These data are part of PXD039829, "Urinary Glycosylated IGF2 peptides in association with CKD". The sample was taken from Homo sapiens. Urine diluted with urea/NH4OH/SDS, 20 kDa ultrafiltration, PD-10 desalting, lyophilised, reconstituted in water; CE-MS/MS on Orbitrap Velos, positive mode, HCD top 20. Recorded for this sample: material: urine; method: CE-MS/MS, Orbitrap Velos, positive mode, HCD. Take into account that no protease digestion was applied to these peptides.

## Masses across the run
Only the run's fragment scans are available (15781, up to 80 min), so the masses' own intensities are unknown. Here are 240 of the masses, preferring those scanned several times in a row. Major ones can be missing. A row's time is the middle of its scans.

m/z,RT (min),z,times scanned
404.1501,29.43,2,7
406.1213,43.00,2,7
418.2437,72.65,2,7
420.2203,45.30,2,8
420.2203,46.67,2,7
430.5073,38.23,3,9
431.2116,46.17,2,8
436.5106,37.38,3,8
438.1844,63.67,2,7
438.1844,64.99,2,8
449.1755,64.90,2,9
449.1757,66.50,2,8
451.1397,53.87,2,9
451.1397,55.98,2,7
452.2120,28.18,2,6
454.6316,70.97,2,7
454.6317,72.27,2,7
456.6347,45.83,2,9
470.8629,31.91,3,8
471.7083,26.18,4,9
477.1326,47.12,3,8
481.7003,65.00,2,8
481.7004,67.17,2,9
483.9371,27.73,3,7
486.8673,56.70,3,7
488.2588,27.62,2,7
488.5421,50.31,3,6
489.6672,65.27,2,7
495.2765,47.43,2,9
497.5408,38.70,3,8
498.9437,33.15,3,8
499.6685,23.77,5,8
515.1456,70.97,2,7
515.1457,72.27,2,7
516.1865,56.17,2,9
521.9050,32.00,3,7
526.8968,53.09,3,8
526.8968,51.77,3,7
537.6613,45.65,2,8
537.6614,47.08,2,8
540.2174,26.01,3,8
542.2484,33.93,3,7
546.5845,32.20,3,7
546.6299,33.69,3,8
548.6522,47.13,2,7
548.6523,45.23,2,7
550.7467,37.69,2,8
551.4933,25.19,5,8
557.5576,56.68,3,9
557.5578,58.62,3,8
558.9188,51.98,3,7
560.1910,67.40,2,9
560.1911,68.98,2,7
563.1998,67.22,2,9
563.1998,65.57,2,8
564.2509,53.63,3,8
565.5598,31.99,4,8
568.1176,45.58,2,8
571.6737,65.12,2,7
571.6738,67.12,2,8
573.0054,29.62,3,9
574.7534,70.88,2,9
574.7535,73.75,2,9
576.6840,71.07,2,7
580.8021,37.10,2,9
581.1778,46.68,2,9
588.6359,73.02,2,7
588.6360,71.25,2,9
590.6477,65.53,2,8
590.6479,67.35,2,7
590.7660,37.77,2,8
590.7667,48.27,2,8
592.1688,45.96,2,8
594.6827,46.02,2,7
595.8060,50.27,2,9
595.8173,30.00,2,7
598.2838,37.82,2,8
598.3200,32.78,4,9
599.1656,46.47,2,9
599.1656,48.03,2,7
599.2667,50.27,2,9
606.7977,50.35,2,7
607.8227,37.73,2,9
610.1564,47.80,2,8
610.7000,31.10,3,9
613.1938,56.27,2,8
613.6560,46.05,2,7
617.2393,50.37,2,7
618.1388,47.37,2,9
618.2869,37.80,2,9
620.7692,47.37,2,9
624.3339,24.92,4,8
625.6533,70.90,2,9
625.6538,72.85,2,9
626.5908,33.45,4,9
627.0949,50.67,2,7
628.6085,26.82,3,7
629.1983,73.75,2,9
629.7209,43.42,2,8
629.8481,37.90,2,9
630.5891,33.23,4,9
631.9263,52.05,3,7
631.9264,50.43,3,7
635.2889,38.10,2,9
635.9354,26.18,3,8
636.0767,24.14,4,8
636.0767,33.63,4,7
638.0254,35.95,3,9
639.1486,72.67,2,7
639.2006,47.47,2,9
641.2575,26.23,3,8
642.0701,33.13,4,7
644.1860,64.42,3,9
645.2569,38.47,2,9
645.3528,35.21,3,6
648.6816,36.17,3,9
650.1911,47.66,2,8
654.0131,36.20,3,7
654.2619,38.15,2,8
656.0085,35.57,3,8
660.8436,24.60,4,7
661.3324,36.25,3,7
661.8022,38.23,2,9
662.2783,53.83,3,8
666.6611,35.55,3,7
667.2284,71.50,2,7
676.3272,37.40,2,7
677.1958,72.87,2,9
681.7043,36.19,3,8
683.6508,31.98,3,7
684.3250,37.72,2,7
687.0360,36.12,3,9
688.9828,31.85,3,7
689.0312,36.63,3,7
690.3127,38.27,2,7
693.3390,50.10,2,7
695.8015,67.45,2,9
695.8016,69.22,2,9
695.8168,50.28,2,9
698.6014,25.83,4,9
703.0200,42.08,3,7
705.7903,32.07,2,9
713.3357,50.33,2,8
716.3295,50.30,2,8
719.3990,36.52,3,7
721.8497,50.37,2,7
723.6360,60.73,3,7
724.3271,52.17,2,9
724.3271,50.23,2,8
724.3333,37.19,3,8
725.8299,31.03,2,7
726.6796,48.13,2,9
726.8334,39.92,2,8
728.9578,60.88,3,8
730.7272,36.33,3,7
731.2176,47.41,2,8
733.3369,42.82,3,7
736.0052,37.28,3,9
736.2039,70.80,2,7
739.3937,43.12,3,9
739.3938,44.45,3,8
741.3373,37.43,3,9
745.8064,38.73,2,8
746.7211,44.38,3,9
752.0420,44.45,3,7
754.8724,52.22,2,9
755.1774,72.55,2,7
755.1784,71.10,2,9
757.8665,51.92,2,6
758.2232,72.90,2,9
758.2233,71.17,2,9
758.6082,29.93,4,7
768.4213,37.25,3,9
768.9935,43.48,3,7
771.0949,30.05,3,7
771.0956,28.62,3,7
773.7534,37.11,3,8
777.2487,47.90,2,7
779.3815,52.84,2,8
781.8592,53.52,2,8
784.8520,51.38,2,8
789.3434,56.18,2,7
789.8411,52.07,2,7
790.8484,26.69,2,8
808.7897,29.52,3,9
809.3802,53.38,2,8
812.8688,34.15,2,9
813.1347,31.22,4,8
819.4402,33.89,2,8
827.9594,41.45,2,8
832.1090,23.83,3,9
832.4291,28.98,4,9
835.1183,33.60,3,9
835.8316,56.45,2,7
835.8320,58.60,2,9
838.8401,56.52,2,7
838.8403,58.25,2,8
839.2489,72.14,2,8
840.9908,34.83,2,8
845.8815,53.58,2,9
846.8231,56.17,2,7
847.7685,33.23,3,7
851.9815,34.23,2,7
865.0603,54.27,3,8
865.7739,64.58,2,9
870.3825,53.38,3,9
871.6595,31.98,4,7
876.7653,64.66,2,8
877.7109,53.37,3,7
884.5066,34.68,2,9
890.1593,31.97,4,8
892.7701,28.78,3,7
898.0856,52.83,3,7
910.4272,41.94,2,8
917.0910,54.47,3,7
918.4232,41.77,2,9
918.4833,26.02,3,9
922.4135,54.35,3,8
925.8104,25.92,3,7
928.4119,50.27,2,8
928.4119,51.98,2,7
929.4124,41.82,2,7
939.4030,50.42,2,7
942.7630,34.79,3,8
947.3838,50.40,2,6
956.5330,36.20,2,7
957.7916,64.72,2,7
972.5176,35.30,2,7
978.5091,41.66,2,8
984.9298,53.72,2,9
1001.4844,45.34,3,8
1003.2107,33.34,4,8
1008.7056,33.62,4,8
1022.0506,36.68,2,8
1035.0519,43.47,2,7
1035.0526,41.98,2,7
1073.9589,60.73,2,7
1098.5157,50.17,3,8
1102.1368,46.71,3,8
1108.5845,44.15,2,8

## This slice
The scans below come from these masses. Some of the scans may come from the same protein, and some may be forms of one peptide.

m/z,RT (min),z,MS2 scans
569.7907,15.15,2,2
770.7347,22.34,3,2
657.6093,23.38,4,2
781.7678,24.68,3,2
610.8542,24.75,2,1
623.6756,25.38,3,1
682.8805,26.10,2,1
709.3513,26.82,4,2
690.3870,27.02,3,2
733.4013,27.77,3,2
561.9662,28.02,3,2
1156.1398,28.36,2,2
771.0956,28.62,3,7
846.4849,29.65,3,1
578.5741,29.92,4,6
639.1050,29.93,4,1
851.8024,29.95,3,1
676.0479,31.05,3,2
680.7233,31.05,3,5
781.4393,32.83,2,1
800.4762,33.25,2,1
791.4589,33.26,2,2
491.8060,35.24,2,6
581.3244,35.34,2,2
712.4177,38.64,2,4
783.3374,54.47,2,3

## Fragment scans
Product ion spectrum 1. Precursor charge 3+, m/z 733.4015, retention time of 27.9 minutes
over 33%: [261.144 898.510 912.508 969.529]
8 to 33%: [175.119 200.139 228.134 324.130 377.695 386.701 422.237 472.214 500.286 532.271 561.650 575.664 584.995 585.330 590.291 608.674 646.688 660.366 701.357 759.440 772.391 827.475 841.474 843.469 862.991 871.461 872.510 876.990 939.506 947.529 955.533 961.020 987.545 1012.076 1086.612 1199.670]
Marked peaks: y2 (261.144); b4 (472.214); b6 (701.357); b7 (772.391); b7^2 (386.701); b8 (871.461); b9^2 (500.286); b11 (1199.670); b16^2 (841.474); b17^2 (876.990); b18^2 (912.508); b19^2 (969.529); b7-H2O^2 (377.695); b19-NH3^2 (961.020); a8 (843.469); int(KA) (200.139); int(NL) (228.134)
Proposed peptide: REGETKAVKTVRTPGAAANLE
Estimated confidence: 0.99
Runners-up: none close
Protein: Alpha-1B-glycoprotein (A1BG, P04217)

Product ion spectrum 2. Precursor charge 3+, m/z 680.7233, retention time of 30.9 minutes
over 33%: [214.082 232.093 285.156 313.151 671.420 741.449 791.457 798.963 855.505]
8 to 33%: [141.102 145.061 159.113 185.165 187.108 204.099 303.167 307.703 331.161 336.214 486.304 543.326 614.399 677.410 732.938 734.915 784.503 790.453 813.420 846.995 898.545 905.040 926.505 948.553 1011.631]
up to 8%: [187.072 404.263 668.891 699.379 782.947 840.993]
Marked peaks: y3 (404.263); y5 (614.399); y5^2 (307.703); y6 (671.420); y6^2 (336.214); y7 (784.503); y8 (898.545); y9 (1011.631); y13^2 (741.449); y14^2 (798.963); y15^2 (855.505); y16^2 (905.040); y17^2 (948.553); b2 (145.061); b3 (232.093); b4 (331.161); y13-NH3^2 (732.938); y14-NH3^2 (790.453); y15-NH3^2 (846.995); b3-H2O (214.082); b4-H2O (313.151); a3 (204.099); a4 (303.167); int(SV-CO) (159.113); int(SV) (187.108); int(NLG) (285.156)
Proposed peptide: SGSVIDQSRVLNLGPITRK
Estimated confidence: 0.99
Runners-up: none close
Protein: Uromodulin (UMOD, P07911)

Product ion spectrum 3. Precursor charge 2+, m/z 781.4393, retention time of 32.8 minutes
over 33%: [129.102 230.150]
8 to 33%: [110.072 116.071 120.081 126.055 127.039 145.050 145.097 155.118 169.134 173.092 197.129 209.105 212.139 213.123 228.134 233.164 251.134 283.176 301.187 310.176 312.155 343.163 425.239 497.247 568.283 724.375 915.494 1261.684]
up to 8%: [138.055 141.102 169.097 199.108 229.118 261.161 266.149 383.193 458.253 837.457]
Marked peaks: y4 (497.247); y5 (568.283); y7 (724.375); y8 (837.457); y12 (1261.684); b2 (230.150); b3 (301.187); y2-H2O (228.134); y2-NH3 (229.118); y3-NH3 (343.163); b2-H2O (212.139); b2-NH3 (213.123); b3-H2O (283.176); int(PVD) (312.155); int(APVD) (383.193); int(PVDL) (425.239); imm(H) (110.072)
Proposed peptide: TKAPVDLLGVAHNNL
Estimated confidence: 0.90
Runners-up: none close
Protein: Complement C4-A (C4A, P0C0L4)

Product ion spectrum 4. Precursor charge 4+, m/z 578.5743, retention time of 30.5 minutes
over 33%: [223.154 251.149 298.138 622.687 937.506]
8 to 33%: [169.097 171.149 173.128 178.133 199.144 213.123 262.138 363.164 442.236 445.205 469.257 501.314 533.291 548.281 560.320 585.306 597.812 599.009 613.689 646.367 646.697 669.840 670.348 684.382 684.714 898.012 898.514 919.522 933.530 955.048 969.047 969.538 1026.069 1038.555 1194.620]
Relative to scan 1, the neutral mass is about 113.09 Da heavier. Moved by the same mass, divided by the ion's charge: scan 1's b16^2 to 898.012 (b17^2 here), b17^2 to 933.530 (b18^2 here), b18^2 to 969.047 (b19^2 here), b19^2 to 1026.069 (b20^2 here).
Marked peaks: b17^2 (898.012); b17^3 (599.009); b18^2 (933.530); b18^3 (622.687); b19^2 (969.047); b19^3 (646.367); b20^2 (1026.069); b20^3 (684.382); b19^3+i (646.697); b20^3+i (684.714); b17^2+i (898.514)
Proposed peptide: LREGETKAVKTVRTPGAAANLE
Estimated confidence: 0.60
Runners-up: none close
Protein: Alpha-1B-glycoprotein (A1BG, P04217), if the peptide is right

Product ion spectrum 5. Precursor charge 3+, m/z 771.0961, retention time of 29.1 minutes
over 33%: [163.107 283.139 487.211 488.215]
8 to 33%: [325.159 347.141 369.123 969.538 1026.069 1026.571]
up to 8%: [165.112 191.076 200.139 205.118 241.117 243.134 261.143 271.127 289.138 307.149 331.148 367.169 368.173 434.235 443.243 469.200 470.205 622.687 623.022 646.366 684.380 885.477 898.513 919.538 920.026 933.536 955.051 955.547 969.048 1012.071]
Against scan 1, this peptide measures about 113.08 Da heavier. The peaks in common include scan 1's y2. Shifted by that mass, divided by the ion's charge: that scan's b7 to 885.477 (b8 here), b7^2 to 443.243 (b8^2 here), b17^2 to 933.536 (b18^2 here), b18^2 to 969.048 (b19^2 here), b19^2 to 1026.069 (b20^2 here).
Marked peaks: y2 (261.143); b8 (885.477); b8^2 (443.243); b18^2 (933.536); b19^2 (969.048); b20^2 (1026.069); y2-H2O (243.134); b8-H2O^2 (434.235); b20^2+i (1026.571)
Proposed peptide: LREGETKAVKTVRTPGAAANLE
Estimated confidence: 0.60
Runners-up: none close
Protein: Alpha-1B-glycoprotein (A1BG, P04217), if the peptide is right

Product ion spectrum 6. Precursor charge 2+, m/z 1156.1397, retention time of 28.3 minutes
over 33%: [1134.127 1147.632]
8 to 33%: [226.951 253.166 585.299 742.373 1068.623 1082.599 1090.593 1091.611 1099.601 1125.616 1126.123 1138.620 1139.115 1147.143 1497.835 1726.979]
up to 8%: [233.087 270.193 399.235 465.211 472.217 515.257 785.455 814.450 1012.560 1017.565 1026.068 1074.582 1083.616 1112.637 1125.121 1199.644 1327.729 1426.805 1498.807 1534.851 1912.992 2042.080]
Compared with scan 1, this peptide measures about 113.08 Da heavier. Moved by the same mass, divided by the ion's charge: scan 1's b4 to 585.299 (b5 here), b6 to 814.450 (b7 here), b19^2 to 1026.068 (b20^2 here).
Marked peaks: y8 (742.373); y12 (1199.644); y13 (1327.729); y14 (1426.805); y15 (1497.835); y17 (1726.979); y20 (2042.080); y21^2 (1099.601); b2 (270.193); b3 (399.235); b5 (585.299); b7 (814.450); b10 (1112.637); b14^2 (785.455); b20^2 (1026.068); b21^2 (1082.599); y21-H2O^2 (1090.593); b2-NH3 (253.166); b20-NH3^2 (1017.565); precursor-H2O^2 (1147.143); precursor-NH3^2 (1147.632); int(REGE) (472.217)
Proposed peptide: LREGETKAVKTVRTPGAAANLE
Estimated confidence: 0.99
Runners-up: none close
Protein: Alpha-1B-glycoprotein (A1BG, P04217)

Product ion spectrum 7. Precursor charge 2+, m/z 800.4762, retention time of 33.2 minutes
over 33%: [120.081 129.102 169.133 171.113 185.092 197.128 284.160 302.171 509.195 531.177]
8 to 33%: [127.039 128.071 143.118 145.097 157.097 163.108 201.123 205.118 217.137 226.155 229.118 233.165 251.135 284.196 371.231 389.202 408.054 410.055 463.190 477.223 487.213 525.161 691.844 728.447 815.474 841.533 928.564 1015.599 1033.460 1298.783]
Marked peaks: y2 (205.118); y3 (302.171); y4 (389.202); b2 (171.113); b3 (284.196); b4 (371.231); b12 (1298.783); y3-H2O (284.160); a2 (143.118); int(PKKNIF) (728.447); imm(F) (120.081)
Proposed peptide: VALSPKKNIFISPVS
Estimated confidence: 0.90
Runners-up: none close
Protein: Corticosteroid-binding globulin (SERPINA6, P08185)

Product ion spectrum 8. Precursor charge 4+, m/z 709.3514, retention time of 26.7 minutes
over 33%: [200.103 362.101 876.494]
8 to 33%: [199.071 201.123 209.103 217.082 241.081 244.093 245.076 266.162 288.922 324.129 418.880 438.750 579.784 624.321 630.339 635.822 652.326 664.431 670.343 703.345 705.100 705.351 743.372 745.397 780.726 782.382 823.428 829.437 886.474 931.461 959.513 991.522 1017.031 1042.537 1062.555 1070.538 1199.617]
Marked peaks: y7 (876.494); y7^2 (438.750); y8 (991.522); y9 (1062.555); y10 (1199.617); y14^2 (829.437); y16^2 (959.513); y17^2 (1017.031); b2 (200.103); precursor-NH3^4 (705.100); int(HAD) (324.129); int(MDD) (362.101); int(PDFTRK) (745.397); precursor-NH3^4+i (705.351)
Proposed peptide: AQMDDLQDFLSKDKHADPDFTRKL
Estimated confidence: 0.90
Runners-up: none close
Protein: Inter-alpha-trypsin inhibitor heavy chain H2 (ITIH2, P19823)

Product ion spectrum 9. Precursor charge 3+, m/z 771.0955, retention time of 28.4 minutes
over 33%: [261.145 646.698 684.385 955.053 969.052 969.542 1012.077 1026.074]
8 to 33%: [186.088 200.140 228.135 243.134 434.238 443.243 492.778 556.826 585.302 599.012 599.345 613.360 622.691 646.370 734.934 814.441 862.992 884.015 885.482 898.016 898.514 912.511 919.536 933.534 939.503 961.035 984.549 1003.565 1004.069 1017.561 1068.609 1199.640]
Same neutral mass as scan 6, at another charge and at about the same time. The peaks in common include that scan's b5, b7, b20^2 and y12.
Marked peaks: y2 (261.145); y12 (1199.640); b5 (585.302); b7 (814.441); b8 (885.482); b8^2 (443.243); b9 (984.549); b9^2 (492.778); b10^2 (556.826); b13^2 (734.934); b17^2 (898.016); b18^2 (933.534); b19^2 (969.052); b20^2 (1026.074); y2-H2O (243.134); b8-H2O^2 (434.238); b20-NH3^2 (1017.561); int(AN) (186.088); int(KA) (200.140); int(NL) (228.135); b17^2+i (898.514)
Proposed peptide: LREGETKAVKTVRTPGAAANLE
Estimated confidence: 0.90
Runners-up: none close
Protein: Alpha-1B-glycoprotein (A1BG, P04217)

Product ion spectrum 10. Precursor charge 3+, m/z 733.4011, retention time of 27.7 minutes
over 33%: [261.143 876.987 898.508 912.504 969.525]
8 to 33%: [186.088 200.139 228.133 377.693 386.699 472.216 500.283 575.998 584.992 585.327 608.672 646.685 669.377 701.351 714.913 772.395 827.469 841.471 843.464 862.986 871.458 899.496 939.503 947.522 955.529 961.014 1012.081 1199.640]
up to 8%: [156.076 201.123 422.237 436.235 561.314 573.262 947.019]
The same precursor as scan 1 and at about the same time. The peaks in common include that scan's b7^2, b8, b9^2, b16^2, b17^2, b18^2, b19^2 and y2.
Marked peaks: y2 (261.143); y12 (1199.640); b4 (472.216); b5 (573.262); b6 (701.351); b7 (772.395); b7^2 (386.699); b8 (871.458); b8^2 (436.235); b9^2 (500.283); b16^2 (841.471); b17^2 (876.987); b18^2 (912.504); b19^2 (969.525); b7-H2O^2 (377.693); b12-H2O^2 (669.377); b19-NH3^2 (961.014); a8 (843.464); int(AN) (186.088); int(KA) (200.139); int(TV) (201.123); int(NL) (228.133)
Proposed peptide: REGETKAVKTVRTPGAAANLE
Estimated confidence: 0.99
Runners-up: none close
Protein: Alpha-1B-glycoprotein (A1BG, P04217)

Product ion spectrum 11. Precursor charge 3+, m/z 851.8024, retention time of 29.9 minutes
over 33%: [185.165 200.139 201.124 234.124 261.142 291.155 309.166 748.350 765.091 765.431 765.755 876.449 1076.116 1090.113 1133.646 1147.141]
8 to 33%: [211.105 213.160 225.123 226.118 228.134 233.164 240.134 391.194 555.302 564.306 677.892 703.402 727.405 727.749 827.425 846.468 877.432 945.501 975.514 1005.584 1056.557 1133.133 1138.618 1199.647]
Against scan 6, the neutral mass is about 242.12 Da heavier. Recurring here: that scan's y12. Shifted by that mass, divided by the ion's charge: scan 6's b5 to 827.425 (b7 here), b7 to 1056.557 (b9 here), b20^2 to 1147.141 (b22^2 here).
Marked peaks: y2 (261.142); y12 (1199.647); b7 (827.425); b9 (1056.557); b10^2 (564.306); b12^2 (677.892); b21^2 (1090.113); b22^2 (1147.141); b2-H2O (225.123); b10-H2O^2 (555.302); b22-NH3^2 (1138.618); int(PGA) (226.118)
Proposed peptide: ELLREGETKAVKTVRTPGAAANLE
Estimated confidence: 0.90
Runners-up: none close
Protein: Alpha-1B-glycoprotein (A1BG, P04217)

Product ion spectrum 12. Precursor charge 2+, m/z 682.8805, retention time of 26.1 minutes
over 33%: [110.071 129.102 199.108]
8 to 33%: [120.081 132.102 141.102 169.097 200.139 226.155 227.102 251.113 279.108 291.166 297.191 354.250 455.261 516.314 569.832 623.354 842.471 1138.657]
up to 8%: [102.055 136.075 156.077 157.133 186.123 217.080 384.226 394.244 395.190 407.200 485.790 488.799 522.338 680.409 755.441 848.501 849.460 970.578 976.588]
Marked peaks: y3 (291.166); y5 (516.314); y8 (755.441); y9 (842.471); y10^2 (485.790); y12 (1138.657); y12^2 (569.832); b2 (227.102); b4 (395.190); a2 (199.108); int(PAK) (297.191); int(PKK) (354.250); int(PAKS) (384.226); int(PAPK) (394.244); int(PAKSA) (455.261); int(PAPKK) (522.338); imm(E) (102.055)
Proposed peptide: PEPAKSAPAPKKGS
Estimated confidence: 0.90
Runners-up: none close
Protein: Histone H2B type 1-J (H2BC11, P06899) (or a close relative)

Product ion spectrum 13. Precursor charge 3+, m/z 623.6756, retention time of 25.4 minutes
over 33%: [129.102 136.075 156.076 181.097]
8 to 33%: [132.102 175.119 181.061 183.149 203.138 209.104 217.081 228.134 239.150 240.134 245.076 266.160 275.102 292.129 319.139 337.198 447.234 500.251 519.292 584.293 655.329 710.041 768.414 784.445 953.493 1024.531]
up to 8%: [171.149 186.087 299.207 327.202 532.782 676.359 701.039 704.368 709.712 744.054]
Marked peaks: y1 (156.076); y2 (319.139); y3 (447.234); y4 (584.293); y5 (655.329); y6 (768.414); y8 (953.493); y9 (1024.531); b2 (292.129); b4 (519.292); b2-NH3 (275.102); int(VAG) (228.134); int(VVAG) (327.202); int(AHK) (337.198); imm(Y) (136.075)
Proposed peptide: YQKVVAGVANALAHKYH
Estimated confidence: 0.99
Runners-up: none close
Protein: Hemoglobin subunit beta (HBB, P68871) (or a close relative)

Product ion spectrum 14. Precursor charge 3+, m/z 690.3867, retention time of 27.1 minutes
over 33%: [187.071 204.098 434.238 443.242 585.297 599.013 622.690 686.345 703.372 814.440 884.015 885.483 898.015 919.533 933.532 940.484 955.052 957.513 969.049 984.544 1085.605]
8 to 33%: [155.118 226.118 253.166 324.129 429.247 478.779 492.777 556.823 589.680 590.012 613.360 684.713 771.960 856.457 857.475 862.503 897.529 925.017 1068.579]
Relative to scan 9, the neutral mass is about 242.13 Da lighter. The peaks in common include scan 9's b8, b8^2, b9, b9^2, b10^2, b17^2, b18^2 and b19^2. Shifted by that mass: scan 9's y12 to 957.513 (y10 here).
Marked peaks: y2 (204.098); y9 (856.457); y10 (957.513); y11 (1085.605); b5 (585.297); b6 (686.345); b7 (814.440); b8 (885.483); b8^2 (443.242); b9 (984.544); b9^2 (492.777); b10^2 (556.823); b16^2 (862.503); b17^2 (898.015); b18^2 (933.532); b19^2 (969.049); y2-NH3 (187.071); y10-NH3 (940.484); y11-NH3 (1068.579); b2-NH3 (253.166); b8-H2O^2 (434.238); b18-NH3^2 (925.017); precursor-NH3^3 (684.713); int(PGA) (226.118)
Proposed peptide: LREGETKAVKTVRTPGAAAN
Estimated confidence: 0.99
Runners-up: none close
Protein: Alpha-1B-glycoprotein (A1BG, P04217)

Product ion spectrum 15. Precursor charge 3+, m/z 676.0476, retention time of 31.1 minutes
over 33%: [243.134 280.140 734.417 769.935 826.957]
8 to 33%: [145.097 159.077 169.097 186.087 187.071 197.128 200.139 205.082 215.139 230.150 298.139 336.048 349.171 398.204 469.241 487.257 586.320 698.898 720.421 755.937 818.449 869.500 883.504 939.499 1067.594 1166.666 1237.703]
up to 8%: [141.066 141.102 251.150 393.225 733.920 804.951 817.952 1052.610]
Marked peaks: b2 (187.071); b6 (586.320); b14^2 (698.898); b15^2 (734.417); b16^2 (769.935); b17^2 (826.957); b18^2 (883.504); y2-H2O (243.134); b4-H2O (398.204); b5-H2O (469.241); b17-H2O^2 (817.952); b17-NH3^2 (818.449); b19-NH3^2 (939.499); a2 (159.077); int(AN) (186.087); int(KA) (200.139); int(TK) (230.150)
Proposed peptide: GETKAVKTVRTPGAAANLEL
Estimated confidence: 0.90
Runners-up: none close
Protein: Alpha-1B-glycoprotein (A1BG, P04217)

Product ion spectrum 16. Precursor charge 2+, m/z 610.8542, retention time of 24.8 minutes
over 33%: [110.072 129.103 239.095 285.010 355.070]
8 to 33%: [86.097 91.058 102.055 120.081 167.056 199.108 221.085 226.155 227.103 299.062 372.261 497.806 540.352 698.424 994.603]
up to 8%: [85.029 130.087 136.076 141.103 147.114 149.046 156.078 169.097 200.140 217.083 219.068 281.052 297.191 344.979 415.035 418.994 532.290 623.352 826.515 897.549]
Relative to scan 12, this peptide measures about 144.05 Da lighter. The peaks in common include that scan's b2. Moved by the same mass, divided by the ion's charge: scan 12's y3 to 147.114 (y1 here), y5 to 372.261 (y3 here), y9 to 698.424 (y7 here), y12 to 994.603 (y10 here), y12^2 to 497.806 (y10^2 here).
Marked peaks: y1 (147.114); y3 (372.261); y5 (540.352); y7 (698.424); y8 (826.515); y9 (897.549); y10 (994.603); y10^2 (497.806); b2 (227.103); y1-H2O (129.103); y1-NH3 (130.087); a2 (199.108); imm(E) (102.055)
Proposed peptide: PEPAKSAPAPKK
Estimated confidence: 0.99
Runners-up: none close
Protein: Histone H2B type 1-J (H2BC11, P06899) (or a close relative)

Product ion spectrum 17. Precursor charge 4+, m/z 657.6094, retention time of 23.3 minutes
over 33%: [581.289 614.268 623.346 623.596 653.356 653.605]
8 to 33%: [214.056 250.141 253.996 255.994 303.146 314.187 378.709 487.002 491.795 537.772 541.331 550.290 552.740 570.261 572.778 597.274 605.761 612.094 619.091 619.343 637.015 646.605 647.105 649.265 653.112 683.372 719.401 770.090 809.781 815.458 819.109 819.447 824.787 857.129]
Marked peaks: y2 (303.146); y5 (719.401); b4^2 (250.141); b5^2 (314.187); b6^2 (378.709); b8^2 (491.795); b9^2 (541.331); b17^3 (637.015); b21^3 (824.787); precursor-H2O^4 (653.112); precursor-NH3^4 (653.356); precursor-NH3^4+i (653.605)
Proposed peptide: RRGEKELLVPRSSTSPDRIFFH
Estimated confidence: 0.90
Runners-up: none close
Protein: Alpha-1B-glycoprotein (A1BG, P04217)

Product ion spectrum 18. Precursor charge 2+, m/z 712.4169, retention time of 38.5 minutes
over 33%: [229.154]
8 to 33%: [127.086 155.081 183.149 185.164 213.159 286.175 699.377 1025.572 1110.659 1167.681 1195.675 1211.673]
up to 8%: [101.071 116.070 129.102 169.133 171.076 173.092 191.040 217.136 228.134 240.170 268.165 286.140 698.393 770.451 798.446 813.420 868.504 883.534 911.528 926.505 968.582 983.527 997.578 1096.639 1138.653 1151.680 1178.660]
Marked peaks: y2 (229.154); y3 (286.175); y9 (968.582); y10 (1096.639); y11 (1211.673); b2 (213.159); b6 (699.377); b7 (798.446); b8 (911.528); b9 (1025.572); b10 (1138.653); b11 (1195.675); y3-H2O (268.165); b11-NH3 (1178.660); a2 (185.164); a7 (770.451); a8 (883.534); a9 (997.578); a10 (1110.659); a11 (1167.681); int(GP-CO) (127.086); int(GP) (155.081); int(LN) (228.134); imm(Q) (101.071)
Proposed peptide: VIDQSRVLNLGPI
Estimated confidence: 0.99
Runners-up: none close
Protein: Uromodulin (UMOD, P07911)

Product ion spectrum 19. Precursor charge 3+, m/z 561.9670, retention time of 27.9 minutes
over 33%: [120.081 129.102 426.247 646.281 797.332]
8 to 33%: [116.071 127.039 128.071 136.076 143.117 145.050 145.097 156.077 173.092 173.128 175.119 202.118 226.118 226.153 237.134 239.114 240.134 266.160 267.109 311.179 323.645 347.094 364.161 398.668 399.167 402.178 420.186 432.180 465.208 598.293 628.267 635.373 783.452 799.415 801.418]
Marked peaks: y3 (420.186); y5 (646.281); y5^2 (323.645); b2 (266.160); b7 (783.452); y3-H2O (402.178); y5-H2O (628.267); int(PEH) (364.161); int(PEHT) (465.208); imm(F) (120.081); imm(Y) (136.076)
Proposed peptide: KHVLFGTVGVPEHTY
Estimated confidence: 0.90
Runners-up: none close
Protein: Thy-1 membrane glycoprotein (THY1, P04216)

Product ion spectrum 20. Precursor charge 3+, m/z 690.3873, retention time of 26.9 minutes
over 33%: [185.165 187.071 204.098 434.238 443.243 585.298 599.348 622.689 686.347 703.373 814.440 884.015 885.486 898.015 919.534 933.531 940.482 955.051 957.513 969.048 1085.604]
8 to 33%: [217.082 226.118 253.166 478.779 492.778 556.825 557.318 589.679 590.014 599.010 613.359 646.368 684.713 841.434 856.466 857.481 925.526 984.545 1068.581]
Same precursor as scan 14 and at about the same time. The peaks in common include scan 14's b10^2, b17^2, b18^2, b19^2, y2, y9, y10 and y11.
Marked peaks: y2 (204.098); y9 (856.466); y10 (957.513); y11 (1085.604); b5 (585.298); b6 (686.347); b7 (814.440); b8 (885.486); b8^2 (443.243); b9 (984.545); b9^2 (492.778); b10^2 (556.825); b17^2 (898.015); b18^2 (933.531); b19^2 (969.048); y2-NH3 (187.071); y10-NH3 (940.482); y11-NH3 (1068.581); b2-NH3 (253.166); b8-H2O^2 (434.238); a8 (857.481); precursor-NH3^3 (684.713); int(PGA) (226.118)
Proposed peptide: LREGETKAVKTVRTPGAAAN
Estimated confidence: 0.99
Runners-up: none close
Protein: Alpha-1B-glycoprotein (A1BG, P04217)

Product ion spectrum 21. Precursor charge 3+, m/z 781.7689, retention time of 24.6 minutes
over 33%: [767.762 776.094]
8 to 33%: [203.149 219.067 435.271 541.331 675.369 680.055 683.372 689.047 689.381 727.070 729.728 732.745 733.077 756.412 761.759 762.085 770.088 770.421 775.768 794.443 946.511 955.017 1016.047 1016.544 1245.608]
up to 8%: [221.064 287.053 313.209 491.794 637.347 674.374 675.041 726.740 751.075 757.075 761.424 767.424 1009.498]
Relative to scan 17, this peptide measures about 284.12 Da lighter. The peaks in common include that scan's b8^2 and b9^2. Shifted by that mass: that scan's y5 to 435.271 (y3 here).
Marked peaks: y3 (435.271); y9 (1009.498); y14^2 (794.443); y18^2 (1016.047); b2 (313.209); b6 (756.412); b8^2 (491.794); b9^2 (541.331); b17^2 (955.017); b17-NH3^2 (946.511); precursor-H2O^3 (775.768); precursor-NH3^3 (776.094); y18^2+i (1016.544)
Proposed peptide: RRGEKELLVPRSSTSPDRIF
Estimated confidence: 0.90
Runners-up: none close
Protein: Alpha-1B-glycoprotein (A1BG, P04217)

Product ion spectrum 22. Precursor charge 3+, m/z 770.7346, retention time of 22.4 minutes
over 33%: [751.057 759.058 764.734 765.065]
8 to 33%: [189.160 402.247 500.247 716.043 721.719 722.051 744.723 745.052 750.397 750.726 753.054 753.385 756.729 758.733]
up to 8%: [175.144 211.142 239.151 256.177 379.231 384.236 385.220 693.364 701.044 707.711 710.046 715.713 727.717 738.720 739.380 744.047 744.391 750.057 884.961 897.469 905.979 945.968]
Marked peaks: y16^2 (905.979); b2 (256.177); b3 (385.220); b4 (500.247); y16-NH3^2 (897.469); b2-NH3 (239.151); precursor-H2O^3 (764.734); precursor-NH3^3 (765.065)
Proposed peptide: VREDRGGRRVHRFQSPAGTE
Estimated confidence: 0.60
Runners-up: none close
Protein: Alpha-1B-glycoprotein (A1BG, P04217), if the peptide is right

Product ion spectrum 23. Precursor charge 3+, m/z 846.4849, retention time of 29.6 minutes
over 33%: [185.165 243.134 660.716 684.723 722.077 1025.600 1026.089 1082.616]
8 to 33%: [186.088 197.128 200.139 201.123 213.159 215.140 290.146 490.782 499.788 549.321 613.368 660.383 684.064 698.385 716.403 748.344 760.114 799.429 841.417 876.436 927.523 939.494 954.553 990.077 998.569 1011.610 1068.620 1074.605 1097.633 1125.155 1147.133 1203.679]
Relative to scan 15, this peptide measures about 511.31 Da heavier. Moved by the same mass, divided by the ion's charge: scan 15's b2 to 698.385 (b6 here), b6 to 1097.633 (b10 here), b14^2 to 954.553 (b18^2 here), b15^2 to 990.077 (b19^2 here), b16^2 to 1025.600 (b20^2 here).
Marked peaks: b6 (698.385); b7 (799.429); b8 (927.523); b9 (998.569); b9^2 (499.788); b10 (1097.633); b10^2 (549.321); b11^2 (613.368); b18^2 (954.553); b19^2 (990.077); b20^2 (1025.600); b21^2 (1082.616); b23^2 (1203.679); y2-H2O (243.134); y22-H2O^2 (1147.133); b9-H2O^2 (490.782); int(AN) (186.088); int(KA) (200.139); int(TV) (201.123)
Proposed peptide: LLREGETKAVKTVRTPGAAANLEL
Estimated confidence: 0.90
Runners-up: none close
Protein: Alpha-1B-glycoprotein (A1BG, P04217)

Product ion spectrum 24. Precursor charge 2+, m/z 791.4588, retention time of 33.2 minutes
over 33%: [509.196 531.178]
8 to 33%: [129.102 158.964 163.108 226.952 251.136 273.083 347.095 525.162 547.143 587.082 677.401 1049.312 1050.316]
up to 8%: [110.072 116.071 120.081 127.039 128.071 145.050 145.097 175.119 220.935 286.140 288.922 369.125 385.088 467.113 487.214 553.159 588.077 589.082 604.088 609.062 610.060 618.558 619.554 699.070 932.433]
Marked peaks: y1 (175.119); y12^2 (677.401)
Proposed peptide: IDQSRVLNLGPITR
Estimated confidence: 0.60
Runners-up: none close
Protein: Uromodulin (UMOD, P07911), if the peptide is right

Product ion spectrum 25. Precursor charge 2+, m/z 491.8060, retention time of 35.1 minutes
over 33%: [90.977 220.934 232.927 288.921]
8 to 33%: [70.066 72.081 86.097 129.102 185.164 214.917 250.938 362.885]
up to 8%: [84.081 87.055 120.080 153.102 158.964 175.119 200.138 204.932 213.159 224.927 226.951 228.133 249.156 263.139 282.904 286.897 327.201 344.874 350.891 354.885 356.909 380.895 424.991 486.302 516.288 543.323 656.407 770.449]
Marked peaks: y1 (175.119); y4 (486.302); y5 (543.323); y6 (656.407); y7 (770.449); b2 (213.159); b3 (327.201); a2 (185.164); imm(P) (70.066); imm(V) (72.081); imm(L/I) (86.097); imm(N) (87.055)
Proposed peptide: VLNLGPITR
Estimated confidence: 0.85
Runners-up: none close
Protein: Uromodulin (UMOD, P07911)

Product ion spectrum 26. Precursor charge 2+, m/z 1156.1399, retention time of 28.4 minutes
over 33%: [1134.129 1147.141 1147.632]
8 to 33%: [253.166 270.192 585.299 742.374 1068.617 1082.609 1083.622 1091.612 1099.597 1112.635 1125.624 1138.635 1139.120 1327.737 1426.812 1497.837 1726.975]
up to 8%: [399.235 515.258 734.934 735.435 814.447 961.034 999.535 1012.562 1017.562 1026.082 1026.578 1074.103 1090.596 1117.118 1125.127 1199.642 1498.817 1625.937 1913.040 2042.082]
The same precursor as scan 6 and at about the same time. Shared peaks include scan 6's y8, y12, y13, y14, y15, y17, y20 and y21^2.
Marked peaks: y8 (742.374); y10 (999.535); y12 (1199.642); y13 (1327.737); y14 (1426.812); y15 (1497.837); y16 (1625.937); y17 (1726.975); y19 (1913.040); y20 (2042.082); y21^2 (1099.597); b2 (270.192); b3 (399.235); b5 (585.299); b7 (814.447); b10 (1112.635); b13^2 (734.934); b20^2 (1026.082); b21^2 (1082.609); y20-H2O^2 (1012.562); y21-H2O^2 (1090.596); b2-NH3 (253.166); b20-NH3^2 (1017.562); b21-NH3^2 (1074.103); precursor-H2O^2 (1147.141); precursor-NH3^2 (1147.632); b13^2+i (735.435); b20^2+i (1026.578)
Proposed peptide: LREGETKAVKTVRTPGAAANLE
Estimated confidence: 0.99
Runners-up: none close
Protein: Alpha-1B-glycoprotein (A1BG, P04217)

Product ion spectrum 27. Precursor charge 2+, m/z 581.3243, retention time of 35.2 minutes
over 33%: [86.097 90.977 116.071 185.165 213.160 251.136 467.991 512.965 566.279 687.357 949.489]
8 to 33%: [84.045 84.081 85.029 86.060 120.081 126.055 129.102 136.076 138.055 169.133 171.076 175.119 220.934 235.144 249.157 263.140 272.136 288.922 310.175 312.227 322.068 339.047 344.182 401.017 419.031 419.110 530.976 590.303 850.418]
Marked peaks: y1 (175.119); y4 (590.303); y5 (687.357); y5^2 (344.182); y6 (850.418); y7 (949.489); b2 (213.160); b3 (312.227); a2 (185.165); int(VY-CO) (235.144); int(VY) (263.140); imm(Q-NH3) (84.045); imm(L/I) (86.097); imm(Y) (136.076)
Proposed peptide: LVVYPWTQR
Estimated confidence: 0.90
Runners-up: none close
Protein: Hemoglobin subunit beta (HBB, P68871) (or a close relative)

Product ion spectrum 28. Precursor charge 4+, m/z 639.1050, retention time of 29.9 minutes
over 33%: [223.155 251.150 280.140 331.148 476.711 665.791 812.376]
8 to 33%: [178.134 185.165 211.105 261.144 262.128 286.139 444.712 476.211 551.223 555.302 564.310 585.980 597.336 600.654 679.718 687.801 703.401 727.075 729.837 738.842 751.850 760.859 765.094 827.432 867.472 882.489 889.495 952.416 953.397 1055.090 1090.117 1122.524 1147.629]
The same neutral mass as scan 11, at another charge and at about the same time. Recurring here: scan 11's b7, b10^2, b21^2 and y2.
Marked peaks: y2 (261.144); b7 (827.432); b10^2 (564.310); b19^3 (679.718); b20^3 (703.401); b21^2 (1090.117); b21^3 (727.075); b22^3 (765.094); y22-NH3^2 (1147.629); b10-H2O^2 (555.302)
Proposed peptide: ELLREGETKAVKTVRTPGAAANLE
Estimated confidence: 0.90
Runners-up: none close
Protein: Alpha-1B-glycoprotein (A1BG, P04217)

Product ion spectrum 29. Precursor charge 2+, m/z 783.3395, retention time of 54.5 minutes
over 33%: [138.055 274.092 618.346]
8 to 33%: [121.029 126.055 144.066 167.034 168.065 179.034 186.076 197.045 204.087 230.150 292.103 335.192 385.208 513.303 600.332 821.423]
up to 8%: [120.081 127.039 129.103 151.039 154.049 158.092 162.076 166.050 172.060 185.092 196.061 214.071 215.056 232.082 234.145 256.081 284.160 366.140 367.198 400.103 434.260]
Marked peaks: none made
Proposed peptide: no reliable match

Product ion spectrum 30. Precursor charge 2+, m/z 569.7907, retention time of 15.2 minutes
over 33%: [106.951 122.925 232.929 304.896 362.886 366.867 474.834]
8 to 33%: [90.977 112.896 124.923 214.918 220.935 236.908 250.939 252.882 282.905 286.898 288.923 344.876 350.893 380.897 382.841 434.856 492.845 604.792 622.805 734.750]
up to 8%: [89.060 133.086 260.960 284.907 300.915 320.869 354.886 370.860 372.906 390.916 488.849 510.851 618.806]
Marked peaks: none made
Proposed peptide: unassigned

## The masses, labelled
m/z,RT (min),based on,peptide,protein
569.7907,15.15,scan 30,unassigned,-
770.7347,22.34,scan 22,VREDRGGRRVHRFQSPAGTE (uncertain),"A1BG, if the peptide is right"
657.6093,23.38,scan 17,RRGEKELLVPRSSTSPDRIFFH,A1BG
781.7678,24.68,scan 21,RRGEKELLVPRSSTSPDRIF,A1BG
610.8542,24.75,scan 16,PEPAKSAPAPKK,H2BC11 (or a close relative)
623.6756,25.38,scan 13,YQKVVAGVANALAHKYH,HBB (or a close relative)
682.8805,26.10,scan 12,PEPAKSAPAPKKGS,H2BC11 (or a close relative)
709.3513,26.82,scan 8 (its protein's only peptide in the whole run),AQMDDLQDFLSKDKHADPDFTRKL,ITIH2 (rests on one peptide)
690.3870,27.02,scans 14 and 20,LREGETKAVKTVRTPGAAAN,A1BG
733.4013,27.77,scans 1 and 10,REGETKAVKTVRTPGAAANLE,A1BG
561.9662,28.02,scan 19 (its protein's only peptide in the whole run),KHVLFGTVGVPEHTY,THY1 (rests on one peptide)
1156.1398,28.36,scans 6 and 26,LREGETKAVKTVRTPGAAANLE,A1BG
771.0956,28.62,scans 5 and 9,LREGETKAVKTVRTPGAAANLE,A1BG
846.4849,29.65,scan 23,LLREGETKAVKTVRTPGAAANLEL,A1BG
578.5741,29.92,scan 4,LREGETKAVKTVRTPGAAANLE (uncertain),"A1BG, if the peptide is right"
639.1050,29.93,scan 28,ELLREGETKAVKTVRTPGAAANLE,A1BG
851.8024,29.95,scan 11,ELLREGETKAVKTVRTPGAAANLE,A1BG
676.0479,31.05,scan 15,GETKAVKTVRTPGAAANLEL,A1BG
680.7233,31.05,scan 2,SGSVIDQSRVLNLGPITRK,UMOD
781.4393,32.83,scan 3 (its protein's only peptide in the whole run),TKAPVDLLGVAHNNL,C4A (rests on one peptide)
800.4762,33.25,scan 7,VALSPKKNIFISPVS,SERPINA6
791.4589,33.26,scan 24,IDQSRVLNLGPITR (uncertain),"UMOD, if the peptide is right"
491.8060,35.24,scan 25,VLNLGPITR,UMOD
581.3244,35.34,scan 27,LVVYPWTQR,HBB (or a close relative)
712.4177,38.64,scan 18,VIDQSRVLNLGPI,UMOD
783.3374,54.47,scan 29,unassigned,-

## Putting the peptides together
- Scans 1, 6, 9, 10, 11, 14, 15, 17, 20, 21, 23, 26 and 28: 8 peptides of Alpha-1B-glycoprotein (A1BG, P04217). These scans cover residues 244-265 and 433-457 of its 495 residues. Scans 4, 5 and 22 may belong here too.
- Scans 2, 18 and 25: 3 peptides of Uromodulin (UMOD, P07911). These scans cover residues 589-607 of its 640 residues. Scan 24 may belong here too.
- Scans 12 and 16: 2 peptides of Histone H2B type 1-J (H2BC11, P06899). These scans cover residues 2-15 of its 126 residues. Each could also come from a close relative.
- Scans 13 and 27: 2 peptides of Hemoglobin subunit beta (HBB, P68871). These scans cover residues 33-41 and 131-147 of its 147 residues. Each could also come from a close relative.